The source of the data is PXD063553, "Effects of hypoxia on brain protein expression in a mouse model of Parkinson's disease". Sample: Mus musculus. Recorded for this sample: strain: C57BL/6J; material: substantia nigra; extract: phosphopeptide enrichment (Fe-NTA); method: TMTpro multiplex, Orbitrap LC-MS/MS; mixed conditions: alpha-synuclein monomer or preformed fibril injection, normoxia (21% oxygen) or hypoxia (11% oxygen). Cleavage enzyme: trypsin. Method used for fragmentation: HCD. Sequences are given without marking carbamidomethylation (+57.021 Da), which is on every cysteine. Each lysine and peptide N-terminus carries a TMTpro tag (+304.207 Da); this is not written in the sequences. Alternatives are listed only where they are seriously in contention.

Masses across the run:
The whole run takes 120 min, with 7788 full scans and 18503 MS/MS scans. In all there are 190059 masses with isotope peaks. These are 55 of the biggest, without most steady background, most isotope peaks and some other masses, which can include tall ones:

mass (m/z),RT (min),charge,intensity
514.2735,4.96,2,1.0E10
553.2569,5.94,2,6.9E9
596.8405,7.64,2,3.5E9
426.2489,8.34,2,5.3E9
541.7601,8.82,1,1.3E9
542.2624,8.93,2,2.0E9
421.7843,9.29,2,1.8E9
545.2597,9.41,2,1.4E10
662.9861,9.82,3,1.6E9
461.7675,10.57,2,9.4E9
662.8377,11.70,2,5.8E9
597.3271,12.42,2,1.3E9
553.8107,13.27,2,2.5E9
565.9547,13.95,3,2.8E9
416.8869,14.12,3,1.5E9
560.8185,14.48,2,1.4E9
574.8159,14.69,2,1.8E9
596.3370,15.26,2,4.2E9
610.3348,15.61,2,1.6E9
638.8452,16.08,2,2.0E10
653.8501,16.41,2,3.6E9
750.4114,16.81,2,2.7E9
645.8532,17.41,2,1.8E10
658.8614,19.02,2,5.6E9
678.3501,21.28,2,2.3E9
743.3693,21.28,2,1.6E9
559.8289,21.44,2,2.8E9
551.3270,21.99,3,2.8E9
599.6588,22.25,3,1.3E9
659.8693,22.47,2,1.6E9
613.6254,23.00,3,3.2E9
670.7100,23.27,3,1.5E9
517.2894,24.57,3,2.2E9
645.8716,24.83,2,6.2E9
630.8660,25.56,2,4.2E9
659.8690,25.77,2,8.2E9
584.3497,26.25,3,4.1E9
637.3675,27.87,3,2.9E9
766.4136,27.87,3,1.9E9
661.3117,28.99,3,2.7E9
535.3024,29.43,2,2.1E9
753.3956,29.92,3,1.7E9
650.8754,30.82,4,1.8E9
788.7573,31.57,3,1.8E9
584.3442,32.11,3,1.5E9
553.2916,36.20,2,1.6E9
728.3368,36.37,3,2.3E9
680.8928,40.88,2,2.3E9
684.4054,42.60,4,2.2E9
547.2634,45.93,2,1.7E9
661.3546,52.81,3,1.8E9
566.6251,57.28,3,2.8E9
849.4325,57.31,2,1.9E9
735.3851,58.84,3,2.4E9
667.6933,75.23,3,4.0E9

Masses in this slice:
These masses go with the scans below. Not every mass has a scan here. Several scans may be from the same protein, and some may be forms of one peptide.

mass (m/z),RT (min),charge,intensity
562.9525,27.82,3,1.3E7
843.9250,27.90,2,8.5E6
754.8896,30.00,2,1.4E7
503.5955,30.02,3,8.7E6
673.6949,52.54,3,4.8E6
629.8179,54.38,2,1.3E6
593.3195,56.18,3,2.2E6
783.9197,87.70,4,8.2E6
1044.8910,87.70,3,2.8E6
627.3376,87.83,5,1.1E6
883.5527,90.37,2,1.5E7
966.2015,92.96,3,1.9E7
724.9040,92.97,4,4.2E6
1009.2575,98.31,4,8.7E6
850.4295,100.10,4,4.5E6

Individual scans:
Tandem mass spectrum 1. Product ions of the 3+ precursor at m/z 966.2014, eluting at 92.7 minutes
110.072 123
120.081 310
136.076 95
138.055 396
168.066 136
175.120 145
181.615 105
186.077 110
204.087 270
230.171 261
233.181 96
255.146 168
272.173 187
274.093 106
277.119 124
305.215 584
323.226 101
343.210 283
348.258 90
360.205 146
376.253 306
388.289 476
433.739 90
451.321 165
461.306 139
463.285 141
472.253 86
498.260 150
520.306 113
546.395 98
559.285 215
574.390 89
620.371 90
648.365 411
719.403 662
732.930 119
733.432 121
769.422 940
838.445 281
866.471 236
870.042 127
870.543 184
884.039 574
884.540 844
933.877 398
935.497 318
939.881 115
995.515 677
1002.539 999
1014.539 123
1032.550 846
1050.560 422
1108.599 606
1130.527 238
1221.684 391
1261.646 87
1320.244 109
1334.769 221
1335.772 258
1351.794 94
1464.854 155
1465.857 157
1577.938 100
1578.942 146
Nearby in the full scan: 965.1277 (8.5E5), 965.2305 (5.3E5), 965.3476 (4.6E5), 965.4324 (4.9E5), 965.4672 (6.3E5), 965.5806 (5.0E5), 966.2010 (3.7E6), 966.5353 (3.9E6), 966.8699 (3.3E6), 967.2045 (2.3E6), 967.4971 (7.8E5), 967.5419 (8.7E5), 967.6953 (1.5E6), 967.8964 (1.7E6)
Best match: ASGQAFELILKPPS[Phospho]PISEAPR
Chance of being right: 99%
Protein: Stathmin-2 (Stmn2, P55821)
Peak annotations: y7 = 769.422; y10-H3PO4 = 1032.550; b11++ 13C = 884.540; b7 = 995.515; b5 = 719.403; b8 = 1108.599; intact tag = 305.215; b11++ = 884.039; b4 = 648.365; b9 = 1221.684; y9-H3PO4 = 935.497; imm. F = 120.081; b1 = 376.253; y3 = 343.210; b10 13C = 1335.772; y10 = 1130.527; b6 = 866.471; b10 = 1334.769; y5 = 559.285; y2 = 272.173; y2-NH3 = 255.146; y11-H3PO4 13C = 1465.857; y11-H3PO4 = 1464.854; int. PISEA = 498.260; y12-H3PO4 13C = 1578.942; y1 = 175.120; b2 = 463.285; int. FE = 277.119; y11-H3PO4++ 13C = 733.432; y11-H3PO4++ = 732.930; b3 = 520.306; y12-H3PO4 = 1577.938; int. LK = 546.395; a4 = 620.371; a1 = 348.258; y4 = 472.253

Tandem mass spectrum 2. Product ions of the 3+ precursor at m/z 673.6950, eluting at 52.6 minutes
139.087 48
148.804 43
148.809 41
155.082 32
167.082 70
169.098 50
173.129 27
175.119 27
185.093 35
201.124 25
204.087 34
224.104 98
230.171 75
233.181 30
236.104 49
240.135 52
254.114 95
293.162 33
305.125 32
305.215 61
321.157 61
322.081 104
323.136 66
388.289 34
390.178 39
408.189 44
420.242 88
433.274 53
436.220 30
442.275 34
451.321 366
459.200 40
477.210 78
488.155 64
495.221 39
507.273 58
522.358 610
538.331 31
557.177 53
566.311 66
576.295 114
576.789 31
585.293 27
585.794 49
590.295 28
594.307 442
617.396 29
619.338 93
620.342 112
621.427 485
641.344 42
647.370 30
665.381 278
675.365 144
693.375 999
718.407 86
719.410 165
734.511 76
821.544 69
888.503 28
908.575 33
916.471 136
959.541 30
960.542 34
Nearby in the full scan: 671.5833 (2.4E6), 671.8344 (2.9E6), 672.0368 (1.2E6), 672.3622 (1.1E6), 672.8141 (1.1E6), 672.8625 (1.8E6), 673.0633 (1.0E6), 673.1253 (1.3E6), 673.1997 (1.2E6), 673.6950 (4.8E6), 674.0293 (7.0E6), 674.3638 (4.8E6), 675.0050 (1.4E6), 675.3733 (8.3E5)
Best match: DSSVPGS[Phospho]PSSIVAK
Chance of being right: 98%
Protein: Dematin (Dmtn, Q9WV69)
Peak annotations: b4 = 693.375; y2 = 522.358; y3 = 621.427; b3 = 594.307; y1 = 451.321; a4 = 665.381; b4-H2O = 675.365; b7-H3PO4 = 916.471; b3-H2O = 576.295; int. PGS[Phospho] = 322.081; b1 = 420.242; y4 = 734.511; int. PS-H2O = 167.082; y5 = 821.544; a3 = 566.311; intact tag = 305.215; b2 = 507.273; int. PS = 185.093; y6 = 908.575; int. PG = 155.082; int. SI-CO = 173.129; int. SI = 201.124

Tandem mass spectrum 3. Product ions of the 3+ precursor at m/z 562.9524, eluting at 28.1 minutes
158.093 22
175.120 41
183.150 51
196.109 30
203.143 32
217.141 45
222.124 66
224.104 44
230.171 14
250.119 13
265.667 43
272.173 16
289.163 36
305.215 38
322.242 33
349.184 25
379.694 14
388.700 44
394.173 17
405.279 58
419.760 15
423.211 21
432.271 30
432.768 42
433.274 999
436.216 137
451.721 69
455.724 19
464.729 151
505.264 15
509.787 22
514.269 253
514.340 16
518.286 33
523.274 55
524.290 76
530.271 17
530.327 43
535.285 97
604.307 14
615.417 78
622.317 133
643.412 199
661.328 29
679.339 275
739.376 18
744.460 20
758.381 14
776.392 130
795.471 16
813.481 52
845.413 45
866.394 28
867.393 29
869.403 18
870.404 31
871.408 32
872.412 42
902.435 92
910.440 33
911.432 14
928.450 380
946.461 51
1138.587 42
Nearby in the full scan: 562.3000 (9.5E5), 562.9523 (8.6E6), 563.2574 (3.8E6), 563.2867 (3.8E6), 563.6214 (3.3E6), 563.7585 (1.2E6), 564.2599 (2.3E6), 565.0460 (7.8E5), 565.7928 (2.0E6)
Best match: QPLTS[Phospho]PGSVSSSR
Chance of being right: 99%
Protein: Dematin (Dmtn, Q9WV69)
Peak annotations: b1 = 433.274; y7 = 679.339; b3 = 643.412; y4 = 436.216; y6 = 622.317; y8 = 776.392; y5 = 535.285; a3 = 615.417; a1 = 405.279; b5-H3PO4 = 813.481; y10-H3PO4 = 946.461; y9-H3PO4 = 845.413; y8++ = 388.700; b2 = 530.327; y1 = 175.120; intact tag = 305.215; y7-H2O = 661.328; y3 = 349.184; y1-NH3 = 158.093; y9-H3PO4++ = 423.211; b4 = 744.460; y8-H2O = 758.381; y8-H2O++ = 379.694; y6-H2O = 604.307

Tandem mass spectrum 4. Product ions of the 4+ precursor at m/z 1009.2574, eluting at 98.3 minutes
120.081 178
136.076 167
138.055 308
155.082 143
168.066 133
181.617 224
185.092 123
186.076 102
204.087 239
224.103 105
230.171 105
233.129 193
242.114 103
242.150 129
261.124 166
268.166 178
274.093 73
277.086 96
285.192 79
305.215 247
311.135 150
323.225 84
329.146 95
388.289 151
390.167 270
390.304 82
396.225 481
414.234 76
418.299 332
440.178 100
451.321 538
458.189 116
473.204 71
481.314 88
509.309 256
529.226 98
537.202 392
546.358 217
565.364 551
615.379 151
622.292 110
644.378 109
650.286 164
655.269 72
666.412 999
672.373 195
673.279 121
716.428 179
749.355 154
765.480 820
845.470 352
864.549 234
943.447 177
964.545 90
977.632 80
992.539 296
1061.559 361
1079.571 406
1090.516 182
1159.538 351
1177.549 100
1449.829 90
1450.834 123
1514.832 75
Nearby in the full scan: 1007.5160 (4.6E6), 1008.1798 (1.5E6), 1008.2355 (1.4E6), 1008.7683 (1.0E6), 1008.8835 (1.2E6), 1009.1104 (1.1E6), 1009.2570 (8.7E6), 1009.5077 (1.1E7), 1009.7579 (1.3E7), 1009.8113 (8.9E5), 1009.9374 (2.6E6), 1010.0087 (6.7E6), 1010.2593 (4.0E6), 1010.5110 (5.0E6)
Best match: LQS[Phospho]TEFSPSGSEAGSPGLQIYPYEM[Oxidation]LVVTNK
Chance of being right: 80%
Lower-ranked matches: LQST[Phospho]EFSPSGSEAGSPGLQIYPYEM[Oxidation]LVVTNK (10%)
Protein: a variant or close relative of Dematin (Dmtn, Q9WV69)
Peak annotations, taking the likeliest candidate: y3 = 666.412; y4 = 765.480; y2 = 565.364; y1 = 451.321; int. PGLQ = 396.225; b7-H3PO4 = 1079.571; int. PYEM[Oxidation] = 537.202; b5-H3PO4 = 845.470; b7-H2O = 1159.538; b1 = 418.299; b6-H3PO4 = 992.539; int. PYE = 390.167; int. PGLQI = 509.309; intact tag = 305.215; y5 = 864.549; b2 = 546.358; int. PGLQIY = 672.373; int. YP-CO = 233.129; b6 = 1090.516; b4-H3PO4 = 716.428; int. PGL = 268.166; imm. F = 120.081; b5 = 943.447; imm. Y = 136.076; int. YP = 261.124; int. PYEM[Oxidation]L = 650.286; int. PYEM[Oxidation]LV = 749.355; b3-H3PO4 = 615.379; int. PG = 155.082; int. LQ = 242.150; y10-CH4SO 13C = 1450.834; int. SP = 185.092; int. PSGSE = 458.189; int. PSG-H2O = 224.103; int. PSG = 242.114; b7 = 1177.549; int. PSGSEA = 529.226; int. EM[Oxidation] = 277.086; int. SPSG = 329.146; y10-CH4SO = 1449.829; a1 = 390.304; y6 = 977.632; int. VVTN = 414.234

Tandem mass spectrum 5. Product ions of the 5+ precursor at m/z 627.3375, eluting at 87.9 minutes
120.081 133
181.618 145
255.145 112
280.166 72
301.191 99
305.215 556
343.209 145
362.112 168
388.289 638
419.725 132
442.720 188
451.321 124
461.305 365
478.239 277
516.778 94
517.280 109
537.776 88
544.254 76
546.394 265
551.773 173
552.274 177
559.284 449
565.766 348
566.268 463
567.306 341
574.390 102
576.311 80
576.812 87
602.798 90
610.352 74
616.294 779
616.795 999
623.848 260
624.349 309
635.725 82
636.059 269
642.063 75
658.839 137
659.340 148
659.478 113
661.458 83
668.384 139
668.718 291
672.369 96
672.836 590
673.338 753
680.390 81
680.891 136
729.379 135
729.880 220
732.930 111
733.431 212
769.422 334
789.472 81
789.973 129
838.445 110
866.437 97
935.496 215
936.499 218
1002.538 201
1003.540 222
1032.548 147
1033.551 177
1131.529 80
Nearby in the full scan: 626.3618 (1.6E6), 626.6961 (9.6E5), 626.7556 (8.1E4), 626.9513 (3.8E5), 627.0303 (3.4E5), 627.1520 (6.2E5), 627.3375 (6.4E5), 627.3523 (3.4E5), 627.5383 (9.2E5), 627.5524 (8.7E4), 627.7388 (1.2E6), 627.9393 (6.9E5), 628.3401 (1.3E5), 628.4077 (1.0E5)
Compared with scan 1, the neutral mass is about 236.07 Da heavier. Shared peaks include scan 1's y3, y5 and y7.
Best match: RAS[Phospho]GQAFELILKPPS[Phospho]PISEAPR
Chance of being right: 99%
Protein: Stathmin-2 (Stmn2, P55821)
Peak annotations: b8++ 13C = 616.795; b8++ = 616.294; b9++ 13C = 673.338; b9++ = 672.836; intact tag = 305.215; y10++ 13C = 566.268; y5 = 559.284; y10++ = 565.766; b8-H3PO4++ = 567.306; y7 = 769.422; b9-H3PO4++ 13C = 624.349; b12+++ 13C = 668.718; b6++ = 478.239; b9-H3PO4++ = 623.848; b10++ 13C = 729.880; y9-H3PO4 13C = 936.499; y9-H3PO4 = 935.496; b5++ = 442.720; y10-H3PO4 13C = 1033.551; b7++ 13C = 552.274; b7++ = 551.773; int. PPS[Phospho] = 362.112; y10-H3PO4 = 1032.548; y3 = 343.209; b12+++ = 668.384; b10++ = 729.379; imm. F = 120.081; y8-H3PO4++ = 419.725; y12-H3PO4++ 13C = 789.973; int. ILK = 659.478; y2-NH3 = 255.145; y11-H3PO4++ = 732.930; y10-H3PO4++ 13C = 517.280; b3-H3PO4++ = 301.191; y6 = 672.369; y10-H3PO4++ = 516.778; b10-H3PO4++ = 680.390; y12-H3PO4++ = 789.472

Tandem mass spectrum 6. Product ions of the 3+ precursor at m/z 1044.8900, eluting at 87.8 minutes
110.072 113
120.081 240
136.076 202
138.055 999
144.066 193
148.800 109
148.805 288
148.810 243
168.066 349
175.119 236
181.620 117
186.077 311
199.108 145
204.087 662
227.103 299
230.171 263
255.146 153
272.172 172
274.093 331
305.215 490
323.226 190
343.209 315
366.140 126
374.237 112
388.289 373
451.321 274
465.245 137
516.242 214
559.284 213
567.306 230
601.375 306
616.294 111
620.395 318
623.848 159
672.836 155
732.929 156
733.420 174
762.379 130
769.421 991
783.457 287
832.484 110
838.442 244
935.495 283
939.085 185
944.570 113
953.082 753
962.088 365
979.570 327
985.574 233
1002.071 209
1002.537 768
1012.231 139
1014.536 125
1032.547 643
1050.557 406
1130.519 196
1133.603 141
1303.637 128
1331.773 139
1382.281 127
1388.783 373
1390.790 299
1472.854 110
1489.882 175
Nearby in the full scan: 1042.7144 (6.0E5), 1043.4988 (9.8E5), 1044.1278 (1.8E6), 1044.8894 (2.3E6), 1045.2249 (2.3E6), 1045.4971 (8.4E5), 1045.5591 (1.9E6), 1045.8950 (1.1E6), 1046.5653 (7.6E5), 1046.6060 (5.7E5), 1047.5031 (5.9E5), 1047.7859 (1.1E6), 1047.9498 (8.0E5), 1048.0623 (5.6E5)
The same neutral mass as scan 5, in a different charge state and at about the same time. Shared peaks include scan 5's b8++, b9++, y3, y5 and y7.
Best match: RAS[Phospho]GQAFELILKPPS[Phospho]PISEAPR
Chance of being right: 99%
Protein: Stathmin-2 (Stmn2, P55821)
Peak annotations: y7 = 769.421; b12-H3PO4++ = 953.082; y10-H3PO4 = 1032.547; intact tag = 305.215; y3 = 343.209; b3-H3PO4 = 601.375; y9-H3PO4 = 935.495; imm. F = 120.081; y1 = 175.119; b8-H3PO4++ = 567.306; y5 = 559.284; b12++ = 1002.071; y10 = 1130.519; y2 = 272.172; b9-H3PO4++ = 623.848; y11-H3PO4++ = 732.929; b9++ = 672.836; y2-NH3 = 255.146; b8-H3PO4 = 1133.603; prec-H3PO4+++ = 1012.231; b8++ = 616.294; b11-H3PO4 = 1472.854

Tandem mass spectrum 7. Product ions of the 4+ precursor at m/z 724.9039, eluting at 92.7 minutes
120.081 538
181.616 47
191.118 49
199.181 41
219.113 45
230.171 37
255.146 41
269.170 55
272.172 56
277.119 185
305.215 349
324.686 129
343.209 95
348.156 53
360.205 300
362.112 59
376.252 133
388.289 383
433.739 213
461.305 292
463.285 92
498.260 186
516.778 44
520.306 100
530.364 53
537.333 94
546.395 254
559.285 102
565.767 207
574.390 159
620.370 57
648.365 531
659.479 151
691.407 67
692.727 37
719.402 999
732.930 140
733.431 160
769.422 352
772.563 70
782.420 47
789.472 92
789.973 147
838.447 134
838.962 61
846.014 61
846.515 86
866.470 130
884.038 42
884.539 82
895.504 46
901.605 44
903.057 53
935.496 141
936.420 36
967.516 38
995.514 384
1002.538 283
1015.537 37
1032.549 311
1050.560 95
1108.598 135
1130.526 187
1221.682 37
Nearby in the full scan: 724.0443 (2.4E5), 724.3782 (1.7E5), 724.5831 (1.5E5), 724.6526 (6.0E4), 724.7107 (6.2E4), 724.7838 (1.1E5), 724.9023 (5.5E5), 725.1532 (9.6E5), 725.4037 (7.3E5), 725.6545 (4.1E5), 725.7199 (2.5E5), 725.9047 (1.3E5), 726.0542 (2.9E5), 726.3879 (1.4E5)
The same neutral mass as scan 1, in a different charge state and at about the same time. Recurring here: that scan's b8, b9, b11++, y2, y3, y5, y7 and y10.
Best match: ASGQAFELILKPPS[Phospho]PISEAPR
Chance of being right: 99%
Protein: Stathmin-2 (Stmn2, P55821)
Peak annotations: b5 = 719.402; imm. F = 120.081; b4 = 648.365; b7 = 995.514; y7 = 769.422; intact tag = 305.215; y10-H3PO4 = 1032.549; int. LK = 546.395; y10++ = 565.767; y10 = 1130.526; int. PISEA = 498.260; int. FE = 277.119; y11-H3PO4++ 13C = 733.431; int. ILK = 659.479; y12-H3PO4++ 13C = 789.973; y9-H3PO4 = 935.496; y11-H3PO4++ = 732.930; b8 = 1108.598; b1 = 376.252; b6 = 866.470; y5 = 559.285; b3 = 520.306; y3 = 343.209; b2 = 463.285; y12-H3PO4++ = 789.472; y13-H3PO4++ 13C = 846.515; b11++ 13C = 884.539; int. LILK = 772.563; a5 = 691.407; y13-H3PO4++ = 846.014; int. PPS[Phospho] = 362.112; a4 = 620.370; y2 = 272.172; int. AFE = 348.156; int. KP = 530.364; int. AF-CO = 191.118; int. AF = 219.113; y10-H3PO4++ = 516.778; b11++ = 884.038; y2-NH3 = 255.146; a7 = 967.516; b9 = 1221.682; y8 = 936.420

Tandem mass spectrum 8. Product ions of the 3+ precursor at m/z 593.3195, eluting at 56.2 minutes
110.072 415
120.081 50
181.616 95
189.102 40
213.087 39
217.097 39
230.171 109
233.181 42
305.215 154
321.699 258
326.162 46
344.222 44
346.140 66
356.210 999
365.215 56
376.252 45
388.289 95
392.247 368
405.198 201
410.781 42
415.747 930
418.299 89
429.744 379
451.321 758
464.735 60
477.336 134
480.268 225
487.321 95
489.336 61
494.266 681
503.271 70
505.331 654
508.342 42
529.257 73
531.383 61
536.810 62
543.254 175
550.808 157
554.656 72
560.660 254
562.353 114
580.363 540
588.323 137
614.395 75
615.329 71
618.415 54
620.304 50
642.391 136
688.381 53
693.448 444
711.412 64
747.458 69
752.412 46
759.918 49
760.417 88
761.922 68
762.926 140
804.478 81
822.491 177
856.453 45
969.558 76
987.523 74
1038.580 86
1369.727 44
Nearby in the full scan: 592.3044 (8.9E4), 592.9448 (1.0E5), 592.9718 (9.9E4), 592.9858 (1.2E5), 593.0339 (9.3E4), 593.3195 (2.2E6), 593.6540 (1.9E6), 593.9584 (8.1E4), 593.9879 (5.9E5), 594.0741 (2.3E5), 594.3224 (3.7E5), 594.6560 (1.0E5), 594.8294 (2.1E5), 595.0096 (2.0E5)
Best match: SIHS[Phospho]FELEK
Chance of being right: 99%
Protein: Tau-tubulin kinase 2 (Ttbk2, Q3UVR3)
Peak annotations: b4-H3PO4++ = 356.210; y1 = 451.321; b6-H3PO4++ = 494.266; b2 = 505.331; y2 = 580.363; y3 = 693.448; imm. H = 110.072; b5-H3PO4++ = 429.744; b1 = 392.247; b3++ = 321.699; prec-H3PO4+++ = 560.660; b4++ = 405.198; y4 = 822.491; b6++ = 543.254; b7-H3PO4++ = 550.808; intact tag = 305.215; y7-H3PO4++ = 588.323; b3 = 642.391; a2 = 477.336; y2-H2O = 562.353; b2-H2O = 487.321; y6-H3PO4 = 1038.580; y4-H2O = 804.478; y5 = 969.558; a3 = 614.395; b6-H3PO4 = 987.523; b8-H3PO4++ = 615.329; b4-H3PO4 = 711.412; imm. F = 120.081

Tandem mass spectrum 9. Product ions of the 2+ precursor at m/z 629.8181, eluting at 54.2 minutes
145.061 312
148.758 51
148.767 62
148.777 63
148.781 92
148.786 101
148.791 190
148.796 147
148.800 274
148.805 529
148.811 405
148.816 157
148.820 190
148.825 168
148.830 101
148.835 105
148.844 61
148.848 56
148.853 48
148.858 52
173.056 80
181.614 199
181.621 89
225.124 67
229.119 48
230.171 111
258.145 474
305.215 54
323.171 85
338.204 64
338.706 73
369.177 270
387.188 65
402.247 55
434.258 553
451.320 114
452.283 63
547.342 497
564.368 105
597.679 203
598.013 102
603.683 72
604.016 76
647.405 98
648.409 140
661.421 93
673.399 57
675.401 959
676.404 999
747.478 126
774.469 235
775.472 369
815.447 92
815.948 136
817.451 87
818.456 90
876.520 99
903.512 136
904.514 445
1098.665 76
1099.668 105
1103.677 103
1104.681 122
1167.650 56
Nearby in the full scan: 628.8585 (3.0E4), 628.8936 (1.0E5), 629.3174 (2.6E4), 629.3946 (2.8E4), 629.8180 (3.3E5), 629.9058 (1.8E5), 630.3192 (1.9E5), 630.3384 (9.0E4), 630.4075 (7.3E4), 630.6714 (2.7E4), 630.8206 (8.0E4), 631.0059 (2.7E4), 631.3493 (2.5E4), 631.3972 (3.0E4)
Best match: ELQVELS[Phospho]G
Chance of being right: 99%
Protein: Stathmin-2 (Stmn2, P55821)
Peak annotations: b3 = 675.401; b1 = 434.258; b2 = 547.342; y3-H3PO4 = 258.145; y2-H3PO4 = 145.061; b4 = 774.469; b5 = 903.512; a3 = 647.405; y4-H3PO4 = 387.188; intact tag = 305.215

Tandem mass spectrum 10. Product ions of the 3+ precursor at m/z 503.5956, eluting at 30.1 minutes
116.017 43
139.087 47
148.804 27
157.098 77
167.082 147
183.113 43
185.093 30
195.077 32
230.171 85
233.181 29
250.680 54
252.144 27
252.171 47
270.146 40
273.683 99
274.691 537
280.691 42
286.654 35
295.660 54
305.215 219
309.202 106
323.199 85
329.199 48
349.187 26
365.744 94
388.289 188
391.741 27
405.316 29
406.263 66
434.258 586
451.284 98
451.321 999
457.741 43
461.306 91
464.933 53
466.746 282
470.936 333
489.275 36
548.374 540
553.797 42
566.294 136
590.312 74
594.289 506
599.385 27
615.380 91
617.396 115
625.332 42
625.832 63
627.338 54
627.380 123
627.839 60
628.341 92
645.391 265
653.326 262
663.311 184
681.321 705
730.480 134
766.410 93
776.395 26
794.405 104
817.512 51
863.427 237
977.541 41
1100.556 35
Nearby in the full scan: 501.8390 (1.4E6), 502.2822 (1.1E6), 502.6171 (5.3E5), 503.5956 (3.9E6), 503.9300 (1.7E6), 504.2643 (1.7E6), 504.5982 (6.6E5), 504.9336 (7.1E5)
Best match: ECSLS[Phospho]PK
Chance of being right: 99%
Protein: Dematin (Dmtn, Q9WV69)
Peak annotations: y1 = 451.321; b3 = 681.321; b1 = 434.258; y2 = 548.374; y2++ = 274.691; b2 = 594.289; prec-H3PO4+++ = 470.936; a3 = 653.326; b5-H3PO4 = 863.427; intact tag = 305.215; b3-H2O = 663.311; a2 = 566.294; y4-H3PO4 = 730.480; y3-H3PO4 = 617.396; y3-H3PO4++ = 309.202; b4 = 794.405; y4-H3PO4++ = 365.744; a4 = 766.410; a1 = 406.263; y5-H3PO4 = 817.512; y6-H3PO4 = 977.541; y6-H3PO4++ = 489.275; y3-H2O++ = 349.187; b4-H2O = 776.395

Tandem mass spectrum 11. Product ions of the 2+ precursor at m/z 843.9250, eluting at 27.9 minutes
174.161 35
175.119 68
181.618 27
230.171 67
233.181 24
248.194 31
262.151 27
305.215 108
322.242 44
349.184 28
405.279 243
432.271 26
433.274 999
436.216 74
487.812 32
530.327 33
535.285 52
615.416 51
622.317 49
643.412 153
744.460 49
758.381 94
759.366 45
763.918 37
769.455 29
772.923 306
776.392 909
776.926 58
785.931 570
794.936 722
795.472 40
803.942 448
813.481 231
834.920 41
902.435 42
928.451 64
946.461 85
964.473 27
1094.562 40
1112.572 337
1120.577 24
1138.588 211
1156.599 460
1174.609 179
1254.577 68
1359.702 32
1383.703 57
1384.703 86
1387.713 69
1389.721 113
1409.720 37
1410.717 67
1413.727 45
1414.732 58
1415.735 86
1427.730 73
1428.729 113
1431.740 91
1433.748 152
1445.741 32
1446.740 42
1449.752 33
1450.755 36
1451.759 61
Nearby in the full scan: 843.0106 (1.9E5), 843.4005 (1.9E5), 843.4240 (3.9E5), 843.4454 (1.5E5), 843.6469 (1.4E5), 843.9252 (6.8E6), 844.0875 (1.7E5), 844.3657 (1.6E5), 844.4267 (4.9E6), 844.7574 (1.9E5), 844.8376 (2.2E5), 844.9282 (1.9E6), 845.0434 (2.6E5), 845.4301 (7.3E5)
The same neutral mass as scan 3, at another charge and at about the same time. The peaks in common include that scan's b3, b4, y1, y3, y4, y5, y6 and y8.
Best match: QPLTS[Phospho]PGSVSSSR
Chance of being right: 99%
Protein: Dematin (Dmtn, Q9WV69)
Peak annotations: b1 = 433.274; y8 = 776.392; prec-H3PO4++ = 794.936; y12-H3PO4 = 1156.599; a1 = 405.279; b5-H3PO4 = 813.481; b3 = 643.412; intact tag = 305.215; y8-H2O = 758.381; y10-H3PO4 = 946.461; y4 = 436.216; y1 = 175.119; y12 = 1254.577; y5 = 535.285; a3 = 615.416; y6 = 622.317; b4 = 744.460; y8-NH3 = 759.366; prec-H2O++ = 834.920; b2 = 530.327; y3 = 349.184; y2 = 262.151

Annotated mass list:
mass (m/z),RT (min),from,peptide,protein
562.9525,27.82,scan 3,QPLTS[Phospho]PGSVSSSR,Dmtn
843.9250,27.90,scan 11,QPLTS[Phospho]PGSVSSSR,Dmtn
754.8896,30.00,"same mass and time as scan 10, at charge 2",ECSLS[Phospho]PK,Dmtn
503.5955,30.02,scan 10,ECSLS[Phospho]PK,Dmtn
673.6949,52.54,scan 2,DSSVPGS[Phospho]PSSIVAK,Dmtn
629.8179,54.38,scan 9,ELQVELS[Phospho]G,Stmn2
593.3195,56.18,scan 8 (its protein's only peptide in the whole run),SIHS[Phospho]FELEK,Ttbk2 (rests on one peptide)
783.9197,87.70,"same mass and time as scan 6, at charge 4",RAS[Phospho]GQAFELILKPPS[Phospho]PISEAPR,Stmn2
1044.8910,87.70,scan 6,RAS[Phospho]GQAFELILKPPS[Phospho]PISEAPR,Stmn2
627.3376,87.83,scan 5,RAS[Phospho]GQAFELILKPPS[Phospho]PISEAPR,Stmn2
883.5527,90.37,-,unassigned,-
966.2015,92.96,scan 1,ASGQAFELILKPPS[Phospho]PISEAPR,Stmn2
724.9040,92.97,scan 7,ASGQAFELILKPPS[Phospho]PISEAPR,Stmn2
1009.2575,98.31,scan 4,LQS[Phospho]TEFSPSGSEAGSPGLQIYPYEM[Oxidation]LVVTNK (site uncertain),a variant or close relative of Dmtn
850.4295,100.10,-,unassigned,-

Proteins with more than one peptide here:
- Scans 1, 5, 6, 7 and 9: 3 peptides of Stathmin-2 (Stmn2, P55821). These scans cover residues 48-69 and 172-179 of its 179 residues.
- Scans 2, 3, 4, 10 and 11: 4 peptides of Dematin (Dmtn, Q9WV69) or of its close relatives.